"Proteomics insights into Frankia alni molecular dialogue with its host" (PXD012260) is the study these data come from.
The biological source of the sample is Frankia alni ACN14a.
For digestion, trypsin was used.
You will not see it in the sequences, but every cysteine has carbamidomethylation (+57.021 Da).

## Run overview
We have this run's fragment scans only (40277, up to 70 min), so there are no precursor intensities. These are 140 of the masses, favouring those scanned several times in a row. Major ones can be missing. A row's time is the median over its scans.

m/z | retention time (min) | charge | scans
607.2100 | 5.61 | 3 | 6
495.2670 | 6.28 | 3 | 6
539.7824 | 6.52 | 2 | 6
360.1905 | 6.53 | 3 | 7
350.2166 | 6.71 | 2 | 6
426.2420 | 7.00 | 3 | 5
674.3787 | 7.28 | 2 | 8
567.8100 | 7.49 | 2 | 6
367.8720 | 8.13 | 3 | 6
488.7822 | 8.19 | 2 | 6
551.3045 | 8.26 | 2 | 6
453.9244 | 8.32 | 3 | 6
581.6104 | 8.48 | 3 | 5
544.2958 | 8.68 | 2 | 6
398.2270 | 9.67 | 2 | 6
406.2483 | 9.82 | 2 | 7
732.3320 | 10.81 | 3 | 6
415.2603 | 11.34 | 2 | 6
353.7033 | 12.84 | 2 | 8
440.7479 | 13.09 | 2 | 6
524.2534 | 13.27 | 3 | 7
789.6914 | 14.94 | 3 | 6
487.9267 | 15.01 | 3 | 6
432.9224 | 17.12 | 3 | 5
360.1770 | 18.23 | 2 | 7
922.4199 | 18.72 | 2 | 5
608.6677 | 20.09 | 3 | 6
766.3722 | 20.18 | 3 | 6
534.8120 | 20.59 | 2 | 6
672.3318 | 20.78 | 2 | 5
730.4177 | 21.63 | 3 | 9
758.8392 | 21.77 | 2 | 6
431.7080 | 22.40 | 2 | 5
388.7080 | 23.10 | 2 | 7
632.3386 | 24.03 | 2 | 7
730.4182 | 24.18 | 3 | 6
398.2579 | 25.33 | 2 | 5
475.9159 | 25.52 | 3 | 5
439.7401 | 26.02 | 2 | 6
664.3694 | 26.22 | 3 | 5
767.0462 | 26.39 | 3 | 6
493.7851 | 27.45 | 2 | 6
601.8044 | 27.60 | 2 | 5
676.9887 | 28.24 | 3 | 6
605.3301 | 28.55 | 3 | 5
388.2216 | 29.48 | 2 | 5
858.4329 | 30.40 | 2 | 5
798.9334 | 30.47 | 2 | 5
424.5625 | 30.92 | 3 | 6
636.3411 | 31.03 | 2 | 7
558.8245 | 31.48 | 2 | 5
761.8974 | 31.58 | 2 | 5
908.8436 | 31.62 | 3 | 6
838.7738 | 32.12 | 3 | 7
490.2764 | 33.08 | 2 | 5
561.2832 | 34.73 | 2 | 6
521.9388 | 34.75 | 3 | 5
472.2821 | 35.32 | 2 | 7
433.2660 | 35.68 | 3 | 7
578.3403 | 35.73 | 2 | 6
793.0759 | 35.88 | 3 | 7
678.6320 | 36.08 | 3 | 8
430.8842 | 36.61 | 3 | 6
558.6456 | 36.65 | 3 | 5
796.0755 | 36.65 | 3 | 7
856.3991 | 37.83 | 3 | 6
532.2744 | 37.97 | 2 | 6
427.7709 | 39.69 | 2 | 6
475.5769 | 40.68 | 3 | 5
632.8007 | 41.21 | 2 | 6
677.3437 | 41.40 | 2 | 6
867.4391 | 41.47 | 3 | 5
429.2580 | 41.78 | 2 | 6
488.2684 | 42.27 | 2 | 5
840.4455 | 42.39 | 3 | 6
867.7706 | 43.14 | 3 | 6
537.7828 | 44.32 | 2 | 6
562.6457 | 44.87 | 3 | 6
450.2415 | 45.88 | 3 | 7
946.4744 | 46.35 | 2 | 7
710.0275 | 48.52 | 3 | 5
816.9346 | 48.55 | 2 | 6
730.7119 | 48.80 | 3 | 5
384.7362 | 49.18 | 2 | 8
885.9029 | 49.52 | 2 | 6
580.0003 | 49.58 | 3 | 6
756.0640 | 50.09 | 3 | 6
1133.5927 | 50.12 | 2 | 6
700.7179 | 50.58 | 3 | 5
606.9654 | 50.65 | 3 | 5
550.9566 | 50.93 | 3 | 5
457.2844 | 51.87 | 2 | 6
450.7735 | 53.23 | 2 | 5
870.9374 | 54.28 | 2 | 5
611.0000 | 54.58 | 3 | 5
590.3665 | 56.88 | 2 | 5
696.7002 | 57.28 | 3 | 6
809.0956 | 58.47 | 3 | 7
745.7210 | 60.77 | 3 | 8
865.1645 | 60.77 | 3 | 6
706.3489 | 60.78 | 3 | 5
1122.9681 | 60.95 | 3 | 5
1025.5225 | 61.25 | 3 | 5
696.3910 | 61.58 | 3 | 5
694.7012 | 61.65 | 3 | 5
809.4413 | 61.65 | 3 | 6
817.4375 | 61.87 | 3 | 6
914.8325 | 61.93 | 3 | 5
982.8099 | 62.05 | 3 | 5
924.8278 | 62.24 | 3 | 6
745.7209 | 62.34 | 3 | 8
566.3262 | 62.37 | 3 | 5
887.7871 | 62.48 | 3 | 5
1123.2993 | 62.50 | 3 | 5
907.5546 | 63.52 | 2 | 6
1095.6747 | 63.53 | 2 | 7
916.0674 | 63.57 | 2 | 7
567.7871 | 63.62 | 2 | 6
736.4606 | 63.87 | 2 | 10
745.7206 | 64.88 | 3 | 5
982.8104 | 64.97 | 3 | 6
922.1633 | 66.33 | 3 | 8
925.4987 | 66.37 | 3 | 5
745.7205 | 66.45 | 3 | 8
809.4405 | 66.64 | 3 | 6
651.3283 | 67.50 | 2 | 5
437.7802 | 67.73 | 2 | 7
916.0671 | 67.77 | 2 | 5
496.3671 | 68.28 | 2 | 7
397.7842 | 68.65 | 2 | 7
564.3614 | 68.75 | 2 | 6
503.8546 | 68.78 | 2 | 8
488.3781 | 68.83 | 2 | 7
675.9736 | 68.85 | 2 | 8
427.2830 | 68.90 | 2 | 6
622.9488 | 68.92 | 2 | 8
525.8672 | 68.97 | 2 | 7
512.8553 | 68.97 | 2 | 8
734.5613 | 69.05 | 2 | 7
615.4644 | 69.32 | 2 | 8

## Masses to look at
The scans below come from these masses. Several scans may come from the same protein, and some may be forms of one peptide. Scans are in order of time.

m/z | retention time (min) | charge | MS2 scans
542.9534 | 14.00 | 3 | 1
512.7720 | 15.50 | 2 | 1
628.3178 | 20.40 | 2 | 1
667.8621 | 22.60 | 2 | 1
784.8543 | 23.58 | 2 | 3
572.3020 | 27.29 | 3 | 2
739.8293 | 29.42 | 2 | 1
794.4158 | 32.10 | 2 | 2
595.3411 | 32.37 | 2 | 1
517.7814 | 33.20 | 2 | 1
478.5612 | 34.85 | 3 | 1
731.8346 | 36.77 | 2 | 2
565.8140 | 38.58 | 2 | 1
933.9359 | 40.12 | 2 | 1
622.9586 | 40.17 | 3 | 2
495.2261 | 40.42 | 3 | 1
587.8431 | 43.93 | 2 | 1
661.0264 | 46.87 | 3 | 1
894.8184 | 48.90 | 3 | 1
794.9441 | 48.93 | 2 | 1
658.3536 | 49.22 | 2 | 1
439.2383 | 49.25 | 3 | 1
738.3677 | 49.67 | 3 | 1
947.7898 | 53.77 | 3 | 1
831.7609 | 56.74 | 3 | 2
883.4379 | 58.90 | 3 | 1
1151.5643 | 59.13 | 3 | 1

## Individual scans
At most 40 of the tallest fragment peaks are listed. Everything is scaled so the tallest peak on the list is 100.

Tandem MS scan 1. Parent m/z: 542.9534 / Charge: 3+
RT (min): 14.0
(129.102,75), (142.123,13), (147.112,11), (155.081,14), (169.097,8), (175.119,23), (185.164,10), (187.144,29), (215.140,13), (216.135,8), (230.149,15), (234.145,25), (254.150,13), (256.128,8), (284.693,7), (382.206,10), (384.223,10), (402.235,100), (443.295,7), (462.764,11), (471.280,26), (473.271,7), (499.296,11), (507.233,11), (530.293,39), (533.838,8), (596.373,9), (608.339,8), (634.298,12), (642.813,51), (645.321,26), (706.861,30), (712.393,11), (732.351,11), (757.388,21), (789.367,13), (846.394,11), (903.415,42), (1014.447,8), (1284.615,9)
Fragment ions: y4 (402.235); y1-18 (129.102); y15^2 (642.813); y11 (903.415); y6 (530.293); y16^2 (706.861); a2 (187.144); y7 (645.321); y2 (234.145); y17^2 (757.388); internal TK (230.149); internal PG (155.081); internal PGV (254.150); b2 (215.140); y9 (789.367); y15-17^2 (634.298); y12-18^2 (507.233); y1 (147.112); y10 (846.394); y8 (732.351); internal PGVQ (382.206); y4-18 (384.223); y15 (1284.615); b6 (596.373); y12-17 (1014.447); y2-18 (216.135); internal AP (169.097); internal PAS (256.128); y5 (473.271)
Interpretation: LTKPGVQGGGSDGAPASK
Match confidence: 99%

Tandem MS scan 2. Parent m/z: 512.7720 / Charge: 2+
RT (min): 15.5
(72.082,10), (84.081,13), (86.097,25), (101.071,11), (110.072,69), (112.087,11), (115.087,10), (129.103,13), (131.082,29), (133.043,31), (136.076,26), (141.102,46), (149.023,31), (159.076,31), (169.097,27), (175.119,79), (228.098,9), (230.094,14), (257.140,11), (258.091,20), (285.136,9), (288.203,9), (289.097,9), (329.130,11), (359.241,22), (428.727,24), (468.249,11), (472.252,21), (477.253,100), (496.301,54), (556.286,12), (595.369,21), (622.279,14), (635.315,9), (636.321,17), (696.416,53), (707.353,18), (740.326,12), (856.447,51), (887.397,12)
Fragment ions: y8^2 (477.253); y1 (175.119); immonium H (110.072); y4 (496.301); y6 (696.416); y7 (856.447); a2 (141.102); immonium C(cam) (133.043); b2 (169.097); immonium L/I (86.097); y7^2 (428.727); y3 (359.241); y5 (595.369); internal PC (258.091); internal PC-28 (230.094); y8-18^2 (468.249); immonium R-17 (112.087); b3 (329.130); immonium V (72.082); y2 (288.203)
Interpretation: APCTVHALR
Match confidence: 99%

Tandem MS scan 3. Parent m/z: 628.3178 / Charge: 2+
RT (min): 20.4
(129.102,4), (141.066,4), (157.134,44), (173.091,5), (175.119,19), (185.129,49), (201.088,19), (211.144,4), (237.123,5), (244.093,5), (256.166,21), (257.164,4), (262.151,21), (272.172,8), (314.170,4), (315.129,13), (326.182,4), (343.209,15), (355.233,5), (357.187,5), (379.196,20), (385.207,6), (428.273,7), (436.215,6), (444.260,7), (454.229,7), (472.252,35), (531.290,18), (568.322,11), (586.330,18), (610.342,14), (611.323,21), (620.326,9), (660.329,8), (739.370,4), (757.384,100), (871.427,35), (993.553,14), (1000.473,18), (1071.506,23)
Fragment ions: y7 (757.384); b2 (185.129); a2 (157.134); y8 (871.427); y10 (1071.506); b3 (256.166); y7^2 (379.196); y1 (175.119); internal AE (201.088); y9 (1000.473); y5 (531.290); y3 (343.209); internal AEN (315.129); y6 (660.329); y4 (444.260); y8^2 (436.215); b4 (385.207); internal EN (244.093); internal AE-28 (173.091); y7-18 (739.370); y3-17 (326.182); internal LAE (314.170)
Interpretation: ALAENPESTPAR
Match confidence: 99%

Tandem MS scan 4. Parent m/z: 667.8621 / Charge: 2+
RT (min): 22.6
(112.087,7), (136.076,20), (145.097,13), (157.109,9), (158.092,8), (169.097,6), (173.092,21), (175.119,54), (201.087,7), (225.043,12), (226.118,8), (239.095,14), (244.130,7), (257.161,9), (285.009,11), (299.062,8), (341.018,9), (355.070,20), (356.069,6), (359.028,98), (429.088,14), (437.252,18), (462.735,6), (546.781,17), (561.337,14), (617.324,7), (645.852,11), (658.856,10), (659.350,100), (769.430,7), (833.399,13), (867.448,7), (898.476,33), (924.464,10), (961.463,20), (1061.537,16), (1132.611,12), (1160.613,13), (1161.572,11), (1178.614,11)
Fragment ions: parent-17^2 (659.350); y1 (175.119); b8 (898.476); immonium Y (136.076); y3 (437.252); b9 (1061.537); b10 (1160.613); a10 (1132.611); y10 (1178.614); parent-18^2 (658.856); y1-18 (157.109); y2-17 (257.161); y1-17 (158.092); internal AE (201.087); b7 (769.430); immonium R-17 (112.087)
Interpretation: RAQQLTAEYVR
Match confidence: 99%
Probable second peptide in the scan: TAAEGASEAELER (2+, m/z 667.32): b2 (173.092); b3 (244.130); y5 (617.324); y7 (833.399); y9 (961.463)

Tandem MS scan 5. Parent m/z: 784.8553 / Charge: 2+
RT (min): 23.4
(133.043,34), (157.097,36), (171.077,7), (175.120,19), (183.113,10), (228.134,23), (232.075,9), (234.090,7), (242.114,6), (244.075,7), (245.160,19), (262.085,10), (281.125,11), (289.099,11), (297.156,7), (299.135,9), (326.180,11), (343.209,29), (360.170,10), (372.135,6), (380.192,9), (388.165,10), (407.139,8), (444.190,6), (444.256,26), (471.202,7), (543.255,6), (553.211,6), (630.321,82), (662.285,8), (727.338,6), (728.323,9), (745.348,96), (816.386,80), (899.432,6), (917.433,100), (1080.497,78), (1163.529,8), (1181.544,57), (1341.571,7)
Fragment ions: y9 (917.433); y7 (745.348); y6 (630.321); y8 (816.386); y10 (1080.497); y11 (1181.544); b2 (157.097); immonium C(cam) (133.043); y3 (343.209); y4 (444.256); b3 (228.134); y1 (175.120); y3-17 (326.180); internal GAC (289.099); b4 (388.165); a4 (360.170); internal CT (262.085); internal AC (232.075); y7-17 (728.323); y11-18 (1163.529); y12-18^2 (662.285); y12 (1341.571); internal CT-18 (244.075); b5-18 (471.202); internal CT-28 (234.090); y7-18 (727.338)
Interpretation: VGACTYTAN(deam)GETPAR
Match confidence: 99%

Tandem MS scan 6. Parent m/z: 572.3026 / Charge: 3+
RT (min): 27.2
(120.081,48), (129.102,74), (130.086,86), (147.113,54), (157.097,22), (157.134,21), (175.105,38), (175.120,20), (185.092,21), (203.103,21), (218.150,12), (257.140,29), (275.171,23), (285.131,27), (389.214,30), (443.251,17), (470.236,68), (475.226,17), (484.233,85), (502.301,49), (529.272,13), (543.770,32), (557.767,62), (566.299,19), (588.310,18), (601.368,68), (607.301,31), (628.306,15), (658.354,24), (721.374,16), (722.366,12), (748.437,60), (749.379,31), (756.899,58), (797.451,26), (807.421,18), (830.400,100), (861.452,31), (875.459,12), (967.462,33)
Fragment ions: b8 (830.400); y1-17 (130.086); b9^2 (484.233); y1-18 (129.102); y6 (601.368); b10^2 (557.767); y7 (748.437); y14^2 (756.899); y1 (147.113); y5 (502.301); immonium F (120.081); a2 (175.105); b9 (967.462); b11^2 (607.301); b14^2 (749.379); y4 (389.214); b6 (658.354); y3 (275.171); b2-18 (185.092); b2 (203.103); parent-18^3 (566.299); y15^2 (807.421); y8^2 (443.251); b9-18^2 (475.226); y10^2 (529.272); y2 (218.150)
Interpretation: TTAIRDGDHFVLNGAK
Match confidence: 99%

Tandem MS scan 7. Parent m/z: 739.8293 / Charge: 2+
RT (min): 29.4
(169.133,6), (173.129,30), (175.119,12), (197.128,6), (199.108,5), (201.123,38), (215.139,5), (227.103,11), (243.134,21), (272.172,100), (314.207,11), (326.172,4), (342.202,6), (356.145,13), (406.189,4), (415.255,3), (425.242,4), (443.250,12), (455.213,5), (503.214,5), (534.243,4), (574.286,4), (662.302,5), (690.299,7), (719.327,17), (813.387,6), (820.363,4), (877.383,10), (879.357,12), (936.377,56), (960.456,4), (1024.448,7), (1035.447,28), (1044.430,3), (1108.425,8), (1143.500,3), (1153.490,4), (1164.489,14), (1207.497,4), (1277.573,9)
Fragment ions: y2 (272.172); internal PEE (356.145); y1 (175.119); y9 (877.383); y10 (1024.448); y13^2 (690.299); b2 (197.128); y9-64 (813.387); a2 (169.133); internal PEEF (503.214); b4 (455.213); y11 (1153.490); y10-64 (960.456); b12 (1207.497); b3 (326.172); y8 (820.363); b12-64 (1143.500)
Interpretation: VPEEFGGAGM(ox)TDPR
Match confidence: 99%
Probable second peptide in the scan: TVLEVGCGGAQCAR (2+, m/z 739.35): b2 (201.123); b3 (314.207); y3 (406.189); b4 (443.250); y4 (534.243); y6 (662.302); y7 (719.327); y8 (879.357); y9 (936.377); y10 (1035.447); y11 (1164.489); y12 (1277.573)

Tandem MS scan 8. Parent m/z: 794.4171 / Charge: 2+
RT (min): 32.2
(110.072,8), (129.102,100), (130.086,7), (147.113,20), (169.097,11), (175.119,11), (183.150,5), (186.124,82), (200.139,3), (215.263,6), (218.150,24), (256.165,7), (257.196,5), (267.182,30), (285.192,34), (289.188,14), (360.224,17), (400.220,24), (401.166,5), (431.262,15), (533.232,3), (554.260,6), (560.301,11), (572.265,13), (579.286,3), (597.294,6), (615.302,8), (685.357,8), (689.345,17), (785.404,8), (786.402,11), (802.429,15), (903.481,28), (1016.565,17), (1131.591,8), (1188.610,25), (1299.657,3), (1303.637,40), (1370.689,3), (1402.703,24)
Fragment ions: y1-18 (129.102); b2 (186.124); y13 (1303.637); b3 (285.192); b3-18 (267.182); y9 (903.481); y12 (1188.610); b4 (400.220); y14 (1402.703); y2 (218.150); y1 (147.113); y7 (689.345); y10 (1016.565); y4 (360.224); y8 (802.429); y5 (431.262); y3 (289.188); b6 (572.265); b2-17 (169.097); b8 (786.402); y6 (560.301); b7 (685.357); y11 (1131.591); parent-18^2 (785.404); y1-17 (130.086); b6-18 (554.260); a3 (257.196); internal DGDL (401.166); b11^2 (579.286); b13 (1299.657); y2-18 (200.139); b14 (1370.689)
Interpretation: GKVDGDLTIEEAAAAK
Match confidence: 99%

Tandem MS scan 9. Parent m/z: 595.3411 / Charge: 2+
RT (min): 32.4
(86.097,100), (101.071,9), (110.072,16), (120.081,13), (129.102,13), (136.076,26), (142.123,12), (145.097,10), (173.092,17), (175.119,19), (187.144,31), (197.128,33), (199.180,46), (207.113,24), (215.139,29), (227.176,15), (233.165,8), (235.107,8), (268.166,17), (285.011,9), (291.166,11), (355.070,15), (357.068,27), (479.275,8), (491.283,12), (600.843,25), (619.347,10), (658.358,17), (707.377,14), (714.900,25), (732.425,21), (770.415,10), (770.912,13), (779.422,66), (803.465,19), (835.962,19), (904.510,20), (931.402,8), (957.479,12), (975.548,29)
Fragment ions: immonium L/I (86.097); b2-18 (197.128); a2 (187.144); b2 (215.139); y10 (975.548); y7 (732.425); y9 (904.510); y8 (803.465); internal TA (173.092); b3-18 (268.166); y1-18 (129.102); y5 (491.283); y3 (291.166); internal TA-28 (145.097); y6 (619.347); immonium Q (101.071); y10-18^2 (479.275)
Interpretation: LTATALQTVGSK
Match confidence: 99%

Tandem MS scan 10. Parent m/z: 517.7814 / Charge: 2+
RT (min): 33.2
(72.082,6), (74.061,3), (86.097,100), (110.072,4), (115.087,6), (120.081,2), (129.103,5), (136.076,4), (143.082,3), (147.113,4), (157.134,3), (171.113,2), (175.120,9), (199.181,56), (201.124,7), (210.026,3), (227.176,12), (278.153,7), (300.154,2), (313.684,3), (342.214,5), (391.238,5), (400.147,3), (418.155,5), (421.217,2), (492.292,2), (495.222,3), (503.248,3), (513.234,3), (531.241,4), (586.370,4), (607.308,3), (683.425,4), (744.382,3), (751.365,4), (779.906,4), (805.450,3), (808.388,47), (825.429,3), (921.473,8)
Fragment ions: immonium L/I (86.097); a2 (199.181); y8 (808.388); b2 (227.176); y9 (921.473); y2 (278.153); y3 (391.238); y1-18 (129.103); y1 (147.113); y7 (751.365); y4-17 (503.248); y5 (607.308); internal LG (171.113)
Interpretation: ILGGSSEIMK
Match confidence: 99%

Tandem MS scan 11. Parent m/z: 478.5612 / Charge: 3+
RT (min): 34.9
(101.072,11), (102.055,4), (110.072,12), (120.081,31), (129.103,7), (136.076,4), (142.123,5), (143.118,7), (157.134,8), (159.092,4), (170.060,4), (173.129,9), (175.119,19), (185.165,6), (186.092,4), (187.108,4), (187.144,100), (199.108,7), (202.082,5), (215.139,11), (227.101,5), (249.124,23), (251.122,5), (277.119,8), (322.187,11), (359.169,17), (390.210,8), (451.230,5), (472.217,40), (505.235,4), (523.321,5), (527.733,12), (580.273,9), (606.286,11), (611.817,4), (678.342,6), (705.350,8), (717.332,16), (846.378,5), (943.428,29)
Fragment ions: a2 (187.144); y7^2 (472.217); immonium F (120.081); y7 (943.428); internal FE-28 (249.124); y1 (175.119); y5^2 (359.169); immonium H (110.072); y8-18^2 (527.733); y2 (322.187); b2 (215.139); y4 (580.273); internal FE (277.119); internal EP-28 (199.108); y6 (846.378); internal EP (227.101); y3 (451.230); immonium E (102.055)
Interpretation: TIFEPEHEEFR
Match confidence: 99%

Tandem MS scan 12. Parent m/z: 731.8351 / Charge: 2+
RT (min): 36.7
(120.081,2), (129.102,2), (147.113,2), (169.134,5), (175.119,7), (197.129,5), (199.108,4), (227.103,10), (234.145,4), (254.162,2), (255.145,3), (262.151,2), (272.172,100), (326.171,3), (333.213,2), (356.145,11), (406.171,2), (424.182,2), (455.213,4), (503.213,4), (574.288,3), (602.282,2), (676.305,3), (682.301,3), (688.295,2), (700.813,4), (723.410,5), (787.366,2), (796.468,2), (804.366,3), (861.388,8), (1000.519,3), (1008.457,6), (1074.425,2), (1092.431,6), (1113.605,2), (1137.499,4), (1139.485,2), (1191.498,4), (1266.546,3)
Compared with scan 7, the neutral mass is about 15.99 Da lighter. Shared peaks include that scan's b2, b3, b4, y1 and y2. Shifted by that mass: that scan's b12 to 1191.498, y8 to 804.366, y9 to 861.388, y10 to 1008.457, y11 to 1137.499.
Fragment ions: y2 (272.172); internal PEE (356.145); internal PE (227.103); y9 (861.388); y1 (175.119); y10 (1008.457); a2 (169.134); b2 (197.129); internal PE-28 (199.108); b4 (455.213); internal PEEF (503.213); b12 (1191.498); y11 (1137.499); y12 (1266.546); y2-17 (255.145); y13^2 (682.301); b3 (326.171); a5 (574.288); y6 (676.305); y8 (804.366); immonium F (120.081); b5 (602.282); b8 (787.366); y2-18 (254.162)
Interpretation: VPEEFGGAGMTDPR
Match confidence: 99%

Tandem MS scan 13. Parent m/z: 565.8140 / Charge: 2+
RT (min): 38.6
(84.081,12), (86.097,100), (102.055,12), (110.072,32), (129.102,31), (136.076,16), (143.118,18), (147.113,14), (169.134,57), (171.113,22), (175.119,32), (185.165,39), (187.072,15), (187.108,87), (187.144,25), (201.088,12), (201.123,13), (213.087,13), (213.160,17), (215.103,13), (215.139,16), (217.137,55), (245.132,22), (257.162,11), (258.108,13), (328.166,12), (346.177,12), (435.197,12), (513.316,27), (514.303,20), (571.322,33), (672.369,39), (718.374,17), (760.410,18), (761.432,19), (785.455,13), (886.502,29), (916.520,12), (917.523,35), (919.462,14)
Fragment ions: immonium L/I (86.097); y2-17 (187.108); a2 (217.137); y8 (672.369); y7 (571.322); y1-18 (129.102); y10 (886.502); internal TL-28 (187.144); b2 (245.132); y6 (514.303); internal TL (215.139); y1 (147.113); y9 (785.455); b3 (346.177); immonium K-17 (84.081); b3-18 (328.166)
Interpretation: LMTLTGPGGVGK
Match confidence: 99%

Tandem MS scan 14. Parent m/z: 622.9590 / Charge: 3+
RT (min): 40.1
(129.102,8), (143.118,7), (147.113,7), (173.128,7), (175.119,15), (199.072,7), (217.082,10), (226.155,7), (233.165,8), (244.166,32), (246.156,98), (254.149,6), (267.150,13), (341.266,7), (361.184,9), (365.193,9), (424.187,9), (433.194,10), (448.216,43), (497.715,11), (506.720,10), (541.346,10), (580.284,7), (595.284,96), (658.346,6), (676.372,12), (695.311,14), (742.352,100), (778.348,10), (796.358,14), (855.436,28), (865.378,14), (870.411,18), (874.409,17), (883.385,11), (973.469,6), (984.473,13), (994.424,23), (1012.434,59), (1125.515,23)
Fragment ions: y6 (742.352); y2 (246.156); y5 (595.284); b10 (1012.434); y4 (448.216); y7 (855.436); b11 (1125.515); b10-18 (994.424); y1 (175.119); b8 (796.358); b7 (695.311); b9-18 (865.378); y8 (984.473); b10-18^2 (497.715); b9 (883.385); b8-18 (778.348); b9-18^2 (433.194); internal DT (217.082); b10^2 (506.720); y3 (361.184); b4 (365.193); a2 (129.102); b6 (580.284); internal DT-18 (199.072)
Interpretation: VGAHSQDTSELFFSDAR
Match confidence: 99%

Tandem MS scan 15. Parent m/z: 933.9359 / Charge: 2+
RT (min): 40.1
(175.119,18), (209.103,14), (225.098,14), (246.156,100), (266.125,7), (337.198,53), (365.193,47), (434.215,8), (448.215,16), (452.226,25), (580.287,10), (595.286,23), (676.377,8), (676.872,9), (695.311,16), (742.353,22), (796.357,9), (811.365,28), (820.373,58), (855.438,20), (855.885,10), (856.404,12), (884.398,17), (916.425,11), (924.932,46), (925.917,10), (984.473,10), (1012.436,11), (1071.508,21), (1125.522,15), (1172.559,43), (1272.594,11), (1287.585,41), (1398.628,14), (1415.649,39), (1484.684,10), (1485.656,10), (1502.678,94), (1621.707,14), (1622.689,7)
The same neutral mass as scan 14, in a different charge state and at about the same time. The peaks in common include that scan's b11, y1, y2, y4, y5, y6, y7 and y8.
Fragment ions: y2 (246.156); y13 (1502.678); y14^2 (820.373); a4 (337.198); b4 (365.193); parent-18^2 (924.932); y10 (1172.559); y11 (1287.585); y12 (1415.649); b15^2 (811.365); b5 (452.226); y5 (595.286); y6 (742.353); y9 (1071.508); y7 (855.438); y1 (175.119); y16^2 (884.398); y4 (448.215); b7 (695.311); b11 (1125.522); internal HS (225.098); internal AH (209.103); b15 (1621.707); y12-17 (1398.628); b12 (1272.594); b10 (1012.436); y13-17 (1485.656); y13-18 (1484.684); b6 (580.287); y15^2 (855.885); y8 (984.473); b8 (796.357); b5-18 (434.215); y14-17 (1622.689); internal GAH (266.125)
Interpretation: VGAHSQDTSELFFSDAR
Match confidence: 99%

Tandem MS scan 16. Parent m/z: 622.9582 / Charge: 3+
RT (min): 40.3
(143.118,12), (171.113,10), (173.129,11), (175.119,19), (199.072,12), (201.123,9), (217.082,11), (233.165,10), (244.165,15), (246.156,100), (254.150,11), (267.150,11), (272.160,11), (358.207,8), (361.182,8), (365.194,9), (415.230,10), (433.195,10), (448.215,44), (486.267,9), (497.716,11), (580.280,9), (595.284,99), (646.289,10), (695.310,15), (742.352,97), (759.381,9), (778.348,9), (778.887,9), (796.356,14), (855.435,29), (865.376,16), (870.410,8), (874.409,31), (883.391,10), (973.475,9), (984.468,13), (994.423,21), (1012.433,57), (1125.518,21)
The same precursor as scan 14 and at about the same time. Recurring here: scan 14's b11, y1, y2, y3, y4, y5, y6 and y7.
Fragment ions: y2 (246.156); y5 (595.284); y6 (742.352); b10 (1012.433); y4 (448.215); y7 (855.435); b10-18 (994.423); b11 (1125.518); y1 (175.119); b9-18 (865.376); b7 (695.310); b8 (796.356); internal DT-18 (199.072); internal DT (217.082); b10-18^2 (497.716); b9 (883.391); b9-18^2 (433.195); b8-18 (778.348); b6 (580.280); b4 (365.194); y3 (361.182)
Interpretation: VGAHSQDTSELFFSDAR
Match confidence: 99%

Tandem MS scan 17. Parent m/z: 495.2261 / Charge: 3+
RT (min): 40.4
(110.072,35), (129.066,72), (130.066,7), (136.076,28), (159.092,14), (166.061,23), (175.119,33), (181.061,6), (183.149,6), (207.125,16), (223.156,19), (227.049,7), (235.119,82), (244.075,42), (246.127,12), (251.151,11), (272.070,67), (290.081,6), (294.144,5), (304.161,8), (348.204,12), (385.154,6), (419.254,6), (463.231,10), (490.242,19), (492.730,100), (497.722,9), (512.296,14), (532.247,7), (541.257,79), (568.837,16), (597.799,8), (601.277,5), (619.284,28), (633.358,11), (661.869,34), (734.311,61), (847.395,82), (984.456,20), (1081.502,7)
Fragment ions: y7^2 (492.730); internal PH (235.119); y6 (847.395); y8^2 (541.257); b2-18 (272.070); y5 (734.311); immonium H (110.072); y1 (175.119); y4 (619.284); y7 (984.456); internal HI-28 (223.156); y3 (490.242); internal PH-28 (207.125); immonium W (159.092); internal LPH (348.204); internal HI (251.151); internal PHID (463.231); b8^2 (497.722); y9^2 (597.799); y2 (304.161); y8 (1081.502); y8-18^2 (532.247); b3-18 (385.154); b2 (290.081); y4-18 (601.277)
Interpretation: ECLPHIDEWER
Match confidence: 99%

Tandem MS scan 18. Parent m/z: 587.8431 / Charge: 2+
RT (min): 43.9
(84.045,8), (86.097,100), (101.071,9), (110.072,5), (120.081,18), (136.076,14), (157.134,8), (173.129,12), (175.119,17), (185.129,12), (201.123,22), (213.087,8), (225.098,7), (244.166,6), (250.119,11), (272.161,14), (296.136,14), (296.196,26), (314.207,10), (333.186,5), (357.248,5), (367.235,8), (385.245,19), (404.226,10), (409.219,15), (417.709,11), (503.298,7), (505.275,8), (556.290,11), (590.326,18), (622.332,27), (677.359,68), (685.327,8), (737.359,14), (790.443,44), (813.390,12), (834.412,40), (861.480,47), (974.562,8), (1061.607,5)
Fragment ions: immonium L/I (86.097); y7 (677.359); y9 (861.480); y8 (790.443); b3-18 (296.196); b2 (201.123); b4 (385.245); y6 (590.326); y1 (175.119); internal SIA (272.161); internal IA (185.129); a2 (173.129); y4 (404.226); b3 (314.207); y10 (974.562); b4-18 (367.235); internal IA-28 (157.134); y5 (503.298); a4 (357.248); y3 (333.186)
Interpretation: LSIAISSVASAR
Match confidence: 99%

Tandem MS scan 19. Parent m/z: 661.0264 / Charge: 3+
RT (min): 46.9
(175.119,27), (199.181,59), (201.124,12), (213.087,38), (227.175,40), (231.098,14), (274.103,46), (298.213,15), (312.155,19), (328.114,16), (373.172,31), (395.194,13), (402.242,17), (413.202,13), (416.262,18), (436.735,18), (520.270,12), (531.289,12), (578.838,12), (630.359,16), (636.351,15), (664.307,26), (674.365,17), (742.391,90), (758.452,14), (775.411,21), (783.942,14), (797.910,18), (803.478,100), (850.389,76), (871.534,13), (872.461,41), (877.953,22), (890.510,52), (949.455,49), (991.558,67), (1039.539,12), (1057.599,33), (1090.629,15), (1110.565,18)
Fragment ions: y14^2 (742.391); a2 (199.181); b2 (227.175); y10 (1057.599); y1 (175.119); y17^2 (877.953); y15-18^2 (797.910); y4 (416.262); internal PDD (328.114); y6 (630.359); y12^2 (636.351); b3 (298.213); y7 (758.452); y8 (871.534); y11^2 (578.838); y5 (531.289)
Interpretation: LLAAEPDDVGELKVDVAAR
Match confidence: 99%
Probable second peptide in the scan: SGEVVWTDLCR (2+, m/z 661.31): b3 (274.103); b4 (373.172); y5 (664.307); y6 (850.389); y7 (949.455)

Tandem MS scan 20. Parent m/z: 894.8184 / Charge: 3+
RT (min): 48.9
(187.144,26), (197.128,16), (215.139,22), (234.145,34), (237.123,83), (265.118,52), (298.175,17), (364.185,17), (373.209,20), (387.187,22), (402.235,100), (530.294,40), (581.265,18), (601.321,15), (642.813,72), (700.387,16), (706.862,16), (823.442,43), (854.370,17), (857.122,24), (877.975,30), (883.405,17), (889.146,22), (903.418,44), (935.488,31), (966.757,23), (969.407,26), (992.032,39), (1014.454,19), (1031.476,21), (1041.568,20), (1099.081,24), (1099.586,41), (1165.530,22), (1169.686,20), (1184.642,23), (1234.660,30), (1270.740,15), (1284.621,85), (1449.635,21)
Relative to scan 1, the neutral mass is about 1055.60 Da heavier. Shared peaks include that scan's b2, y2, y4, y6, y11, y15, y15^2 and y16^2.
Fragment ions: y4 (402.235); y15 (1284.621); y15^2 (642.813); y11 (903.418); y26^3 (823.442); y23^2+i (1099.586); y6 (530.294); y21^2 (992.032); y2 (234.145); y20^2 (935.488); y19^2 (877.975); y26^2 (1234.660); a2 (187.144); y27^3 (857.122); y23^2 (1099.081); b2 (215.139); internal TGLD (387.187); parent-17^3 (889.146); y12 (1031.476); y22^2 (1041.568); b4 (373.209); b11 (1169.686); y12-17 (1014.454); b3-18 (298.175); b7 (700.387); y16^2 (706.862); b2-18 (197.128); b6 (601.321)
Interpretation: ITTGLDVLDKLTKPGVQGGGSDGAPASK
Match confidence: 99%

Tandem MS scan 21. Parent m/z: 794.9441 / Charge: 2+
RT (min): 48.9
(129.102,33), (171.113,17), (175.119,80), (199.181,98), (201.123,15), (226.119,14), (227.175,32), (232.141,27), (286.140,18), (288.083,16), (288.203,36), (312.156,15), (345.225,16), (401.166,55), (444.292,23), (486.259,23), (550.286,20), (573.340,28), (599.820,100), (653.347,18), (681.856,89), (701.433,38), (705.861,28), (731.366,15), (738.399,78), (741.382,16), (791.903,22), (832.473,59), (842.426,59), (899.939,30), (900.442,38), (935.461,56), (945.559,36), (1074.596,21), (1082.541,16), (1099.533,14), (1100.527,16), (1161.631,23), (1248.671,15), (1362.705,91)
Relative to scan 10, the neutral mass is about 554.33 Da heavier. The peaks in common include scan 10's b2. Moved by the same mass: that scan's y1 to 701.433 (y6 here), y2 to 832.473 (y7 here), y3 to 945.559 (y8 here), y5 to 1161.631 (y10 here), y8 to 1362.705 (y13 here).
Fragment ions: a2 (199.181); y13 (1362.705); y13^2 (681.856); y1 (175.119); y14^2 (738.399); y7 (832.473); y6 (701.433); y8 (945.559); b2 (227.175); y5 (573.340); y2 (232.141); y10 (1161.631); y4 (444.292); y9 (1074.596); y12^2 (653.347); internal LG (171.113); y3 (345.225); y11 (1248.671)
Interpretation: ILGGSSEIMKEVIGR
Match confidence: 99%

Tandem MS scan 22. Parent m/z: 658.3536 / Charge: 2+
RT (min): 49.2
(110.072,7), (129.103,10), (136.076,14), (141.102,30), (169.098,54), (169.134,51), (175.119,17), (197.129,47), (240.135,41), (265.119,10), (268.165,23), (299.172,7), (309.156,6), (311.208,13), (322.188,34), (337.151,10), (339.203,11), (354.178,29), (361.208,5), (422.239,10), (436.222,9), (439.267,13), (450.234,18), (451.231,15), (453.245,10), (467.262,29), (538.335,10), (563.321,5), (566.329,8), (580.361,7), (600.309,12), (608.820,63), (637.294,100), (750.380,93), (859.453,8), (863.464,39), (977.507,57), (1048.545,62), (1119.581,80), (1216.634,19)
Fragment ions: y5 (637.294); y6 (750.380); y10 (1119.581); y11^2 (608.820); y9 (1048.545); y8 (977.507); internal PA (169.098); a2 (169.134); b2 (197.129); internal PAA (240.135); y7 (863.464); y2 (322.188); internal PA-28 (141.102); internal PAAN (354.178); internal PAANL (467.262); b3 (268.165); y11 (1216.634); y1 (175.119); y3 (451.231); a4 (311.208); y11-17^2 (600.309); b4 (339.203); b5 (453.245); a6 (538.335); b5-17 (436.222); b6 (566.329); internal ANL (299.172)
Interpretation: VPAANLIGEEFR
Match confidence: 99%

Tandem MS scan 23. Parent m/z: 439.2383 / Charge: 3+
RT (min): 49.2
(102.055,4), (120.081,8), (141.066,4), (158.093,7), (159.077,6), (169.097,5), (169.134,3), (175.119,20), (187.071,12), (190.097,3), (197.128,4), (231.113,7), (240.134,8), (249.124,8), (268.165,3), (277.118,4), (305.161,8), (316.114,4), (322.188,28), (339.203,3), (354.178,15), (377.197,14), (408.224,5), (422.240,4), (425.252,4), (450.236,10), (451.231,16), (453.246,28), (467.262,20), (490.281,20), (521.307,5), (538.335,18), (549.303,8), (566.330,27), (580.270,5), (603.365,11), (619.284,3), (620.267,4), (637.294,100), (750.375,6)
Same neutral mass as scan 22, at another charge and at about the same time. Recurring here: scan 22's b4, b5, b6, y1, y2, y3, y5 and y6.
Fragment ions: y5 (637.294); b5 (453.246); y2 (322.188); b6 (566.330); internal PAANL (467.262); y1 (175.119); a6 (538.335); y3 (451.231); internal PAAN (354.178); internal GE (187.071); b6-17 (549.303); internal EF-28 (249.124); internal PAA (240.134); immonium F (120.081); y2-17 (305.161); y1-17 (158.093); internal GE-28 (159.077); y6 (750.375); y4 (580.270); internal PA (169.097); internal GEE (316.114); immonium E (102.055); internal EF (277.118); b2 (197.128); y5-17 (620.267); a5 (425.252); b4 (339.203); b3 (268.165); y5-18 (619.284); a2 (169.134)
Interpretation: VPAANLIGEEFR
Match confidence: 99%

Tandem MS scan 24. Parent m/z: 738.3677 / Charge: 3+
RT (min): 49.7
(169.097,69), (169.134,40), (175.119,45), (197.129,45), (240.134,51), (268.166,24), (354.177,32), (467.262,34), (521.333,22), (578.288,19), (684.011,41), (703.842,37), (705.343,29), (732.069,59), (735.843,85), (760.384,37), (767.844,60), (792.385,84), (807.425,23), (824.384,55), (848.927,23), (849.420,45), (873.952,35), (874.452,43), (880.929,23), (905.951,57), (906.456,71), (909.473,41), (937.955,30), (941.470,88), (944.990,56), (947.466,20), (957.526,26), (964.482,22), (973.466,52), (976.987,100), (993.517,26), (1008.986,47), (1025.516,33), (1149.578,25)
Relative to scan 23, this peptide measures about 897.39 Da heavier. The peaks in common include that scan's b2, b3 and y1.
Fragment ions: y17-64^2 (976.987); y16-64^2 (941.470); y12-64^2 (735.843); y13-64^2 (792.385); y15-64^2+i (906.456); y12^2 (767.844); y15-64^2 (905.951); y13^2 (824.384); y16^2 (973.466); internal PAA (240.134); y17^2 (1008.986); y1 (175.119); b2 (197.129); a2 (169.134); internal PAANL (467.262); internal PAAN (354.177); y15^2 (937.955); y18^3 (705.343); b3 (268.166); y14^2 (880.929); y14-64^2 (848.927)
Interpretation: VPAANLIGEEFRGM(ox)NYLM(ox)R
Match confidence: 90%

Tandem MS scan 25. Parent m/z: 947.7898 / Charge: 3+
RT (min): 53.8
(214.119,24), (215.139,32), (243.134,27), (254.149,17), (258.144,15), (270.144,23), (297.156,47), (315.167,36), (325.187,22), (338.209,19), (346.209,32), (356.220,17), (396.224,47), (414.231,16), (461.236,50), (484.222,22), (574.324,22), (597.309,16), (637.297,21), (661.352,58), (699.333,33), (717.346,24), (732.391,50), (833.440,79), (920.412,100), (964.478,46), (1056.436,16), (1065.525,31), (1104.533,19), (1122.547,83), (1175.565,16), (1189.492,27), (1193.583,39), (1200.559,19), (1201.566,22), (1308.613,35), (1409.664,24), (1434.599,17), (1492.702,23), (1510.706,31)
Fragment ions: y11 (1122.547); y8 (833.440); y6 (661.352); y4 (461.236); y7 (732.391); b4-18 (297.156); b5-18 (396.224); y9 (964.478); y12 (1193.583); b4 (315.167); y13 (1308.613); b8-18 (699.333); y3 (346.209); internal TI (215.139); y10 (1065.525); y15 (1510.706); b8 (717.346); b3 (214.119); y14 (1409.664); y15-18 (1492.702); internal PAT (270.144); y5 (574.324); b13-18+i (1201.566); b13-18 (1200.559); y11-18 (1104.533); b5 (414.231); y12-18 (1175.565); y2-17 (258.144)
Interpretation: AAATVDTSPATMTITTDAGTMTASLDAQK
Match confidence: 99%

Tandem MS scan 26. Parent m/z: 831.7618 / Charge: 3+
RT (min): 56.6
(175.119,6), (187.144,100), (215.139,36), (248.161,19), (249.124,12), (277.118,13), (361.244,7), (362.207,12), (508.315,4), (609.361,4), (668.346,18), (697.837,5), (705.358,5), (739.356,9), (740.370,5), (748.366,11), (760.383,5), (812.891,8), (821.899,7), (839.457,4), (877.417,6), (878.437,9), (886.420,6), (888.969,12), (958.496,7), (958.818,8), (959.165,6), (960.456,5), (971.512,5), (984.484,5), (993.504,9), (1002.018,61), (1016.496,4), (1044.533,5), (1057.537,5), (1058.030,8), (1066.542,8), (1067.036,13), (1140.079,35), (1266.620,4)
Compared with scan 11, this peptide measures about 1059.60 Da heavier. Recurring here: that scan's b2. Moved by the same mass, divided by the ion's charge: that scan's y5^2 to 888.969 (y14^2 here), y7^2 to 1002.018 (y16^2 here).
Fragment ions: a2 (187.144); y16^2 (1002.018); b2 (215.139); y18^2 (1140.079); y2 (248.161); internal FE (277.118); b17^2 (1067.036); b3 (362.207); internal TF (249.124); y14^2 (888.969); y17^2 (1066.542); b17-18^2 (1058.030); y3 (361.244); b16-18^2 (984.484); y17-18^2 (1057.537); y18^3 (760.383); y5 (609.361); y4 (508.315)
Interpretation: TIFEPEHEEFRELVQTFITK
Match confidence: 90%

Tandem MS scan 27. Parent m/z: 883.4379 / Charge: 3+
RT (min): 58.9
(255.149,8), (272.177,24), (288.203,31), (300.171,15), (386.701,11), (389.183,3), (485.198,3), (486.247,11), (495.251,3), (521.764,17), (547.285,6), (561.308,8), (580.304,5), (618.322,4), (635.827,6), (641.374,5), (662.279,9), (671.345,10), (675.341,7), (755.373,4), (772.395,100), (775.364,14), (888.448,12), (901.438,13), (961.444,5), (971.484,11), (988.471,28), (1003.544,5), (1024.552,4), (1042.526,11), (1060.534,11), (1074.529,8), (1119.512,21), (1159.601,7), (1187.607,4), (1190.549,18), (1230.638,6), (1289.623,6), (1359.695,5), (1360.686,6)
Fragment ions: y8 (772.395); y2 (288.203); y10 (988.471); a2 (272.177); y11 (1119.512); y12 (1190.549); b2 (300.171); y9 (901.438); y8^2 (386.701); b10 (1074.529); y7 (675.341); y5 (547.285); y13 (1289.623); b13 (1359.695); b9 (961.444); y6 (618.322); b11 (1187.607); y8-17 (755.373); internal PGAGSD (485.198); internal PGYA (389.183)
Interpretation: WLPGYASGEIITAVAMSEPGAGSDLR
Match confidence: 99%

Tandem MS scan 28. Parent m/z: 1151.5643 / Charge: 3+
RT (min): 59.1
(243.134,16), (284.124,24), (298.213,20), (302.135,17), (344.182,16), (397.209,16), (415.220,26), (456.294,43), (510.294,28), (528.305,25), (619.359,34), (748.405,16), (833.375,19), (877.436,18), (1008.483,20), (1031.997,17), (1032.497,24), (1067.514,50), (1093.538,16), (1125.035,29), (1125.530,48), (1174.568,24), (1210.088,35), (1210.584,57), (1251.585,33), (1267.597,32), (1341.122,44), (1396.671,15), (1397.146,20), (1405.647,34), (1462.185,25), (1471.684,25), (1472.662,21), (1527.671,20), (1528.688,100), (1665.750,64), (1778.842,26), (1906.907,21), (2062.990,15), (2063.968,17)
Fragment ions: y13 (1528.688); y14 (1665.750); y22^2+i (1210.584); y19^2 (1067.514); y20^2+i (1125.530); y24^2 (1341.122); y4 (456.294); y22^2 (1210.088); y5 (619.359); y25^2 (1405.647); y10 (1251.585); y23^2 (1267.597); y20^2 (1125.035); b5-18 (510.294); y15 (1778.842); internal LATE (415.220); y12 (1471.684); y26^2 (1462.185); b5 (528.305); internal ATE-18 (284.124); y21^2 (1174.568); y18^2+i (1032.497); y16 (1906.907); y8 (1008.483); y25-17^2 (1397.146); b3 (298.213); y14^2 (833.375); y7 (877.436); y18^2 (1031.997); internal ATE (302.135); internal EL (243.134); internal TEL (344.182); y6 (748.405); y18 (2062.990)
Interpretation: LLATELEFDAVDAGVQLHGGYGWMEEYPIAR isolated at M+2
Match confidence: 99%

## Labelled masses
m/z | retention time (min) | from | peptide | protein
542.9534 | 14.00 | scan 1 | LTKPGVQGGGSDGAPASK | Peptidyl-prolyl cis-trans isomerase B (PPIase B) (Rotamase B) (Q0RNT5)
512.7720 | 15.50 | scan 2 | APCTVHALR | Peptidyl-prolyl cis-trans isomerase B (PPIase B) (Rotamase B) (Q0RNT5)
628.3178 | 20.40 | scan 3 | ALAENPESTPAR | Transcriptional regulator (Q0RU68)
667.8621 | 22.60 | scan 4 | RAQQLTAEYVR | Acyl-CoA dehydrogenase, long-chain specific (LCAD) (Q0RN78)
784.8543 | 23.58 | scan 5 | VGACTYTAN(deam)GETPAR | Peptidyl-prolyl cis-trans isomerase B (PPIase B) (Rotamase B) (Q0RNT5)
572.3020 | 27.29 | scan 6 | TTAIRDGDHFVLNGAK | Acyl-CoA dehydrogenase, long-chain specific (LCAD) (Q0RN78)
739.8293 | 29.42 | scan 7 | VPEEFGGAGM(ox)TDPR | Acyl-CoA dehydrogenase, long-chain specific (LCAD) (Q0RN78)
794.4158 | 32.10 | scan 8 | GKVDGDLTIEEAAAAK | Acyl-CoA dehydrogenase, long-chain specific (LCAD) (Q0RN78)
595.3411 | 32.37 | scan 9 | LTATALQTVGSK | O-methyltransferase (Q0RCF4)
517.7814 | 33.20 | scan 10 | ILGGSSEIMK | Acyl-CoA dehydrogenase, long-chain specific (LCAD) (Q0RN78)
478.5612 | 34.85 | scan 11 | TIFEPEHEEFR | Acyl-CoA dehydrogenase, long-chain specific (LCAD) (Q0RN78)
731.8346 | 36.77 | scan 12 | VPEEFGGAGMTDPR | Acyl-CoA dehydrogenase, long-chain specific (LCAD) (Q0RN78)
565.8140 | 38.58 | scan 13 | LMTLTGPGGVGK | Transcriptional regulator (Q0RU68)
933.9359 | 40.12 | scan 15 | VGAHSQDTSELFFSDAR | Acyl-CoA dehydrogenase, long-chain specific (LCAD) (Q0RN78)
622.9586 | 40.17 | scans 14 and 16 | VGAHSQDTSELFFSDAR | Acyl-CoA dehydrogenase, long-chain specific (LCAD) (Q0RN78)
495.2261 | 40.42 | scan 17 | ECLPHIDEWER | Acyl-CoA dehydrogenase, long-chain specific (LCAD) (Q0RN78)
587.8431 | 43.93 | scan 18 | LSIAISSVASAR | Acyl-CoA dehydrogenase, long-chain specific (LCAD) (Q0RN78)
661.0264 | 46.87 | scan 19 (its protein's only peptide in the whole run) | LLAAEPDDVGELKVDVAAR | THIF-type NAD/FAD binding fold domain-containing protein (Q0RFV8) (rests on one peptide)
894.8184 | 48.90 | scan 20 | ITTGLDVLDKLTKPGVQGGGSDGAPASK | Peptidyl-prolyl cis-trans isomerase B (PPIase B) (Rotamase B) (Q0RNT5)
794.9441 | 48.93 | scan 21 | ILGGSSEIMKEVIGR | Acyl-CoA dehydrogenase, long-chain specific (LCAD) (Q0RN78)
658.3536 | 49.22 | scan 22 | VPAANLIGEEFR | Acyl-CoA dehydrogenase, long-chain specific (LCAD) (Q0RN78)
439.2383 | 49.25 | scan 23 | VPAANLIGEEFR | Acyl-CoA dehydrogenase, long-chain specific (LCAD) (Q0RN78)
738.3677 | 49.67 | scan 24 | VPAANLIGEEFRGM(ox)NYLM(ox)R | Acyl-CoA dehydrogenase, long-chain specific (LCAD) (Q0RN78)
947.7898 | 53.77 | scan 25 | AAATVDTSPATMTITTDAGTMTASLDAQK | Peptidyl-prolyl cis-trans isomerase B (PPIase B) (Rotamase B) (Q0RNT5)
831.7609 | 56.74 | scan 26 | TIFEPEHEEFRELVQTFITK | Acyl-CoA dehydrogenase, long-chain specific (LCAD) (Q0RN78)
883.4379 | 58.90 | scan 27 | WLPGYASGEIITAVAMSEPGAGSDLR | Acyl-CoA dehydrogenase, long-chain specific (LCAD) (Q0RN78)
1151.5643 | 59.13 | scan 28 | LLATELEFDAVDAGVQLHGGYGWMEEYPIAR isolated at M+2 | Acyl-CoA dehydrogenase, long-chain specific (LCAD) (Q0RN78)

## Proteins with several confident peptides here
- Scans 1, 2, 5, 20 and 25: 5 peptides of Peptidyl-prolyl cis-trans isomerase B (PPIase B) (Rotamase B) (FRAAL2152, Q0RNT5). These scans cover residues 45-59, 66-103 and 202-229 of its 241 residues.
- Scans 3 and 13: 2 peptides of Transcriptional regulator (FRAAL0198, Q0RU68). These scans cover residues 32-43 and 426-437 of its 769 residues.
- Scans 4, 6, 7, 8, 10, 11, 12, 14, 15, 16, 17, 18, 21, 22, 23, 24, 26, 27 and 28: 15 peptides of Acyl-CoA dehydrogenase, long-chain specific (LCAD) (FRAAL2362, Q0RN78). These scans cover residues 4-34, 56-69, 111-136, 140-155, 203-238, 245-267, 306-352 and 362-376 of its 384 residues.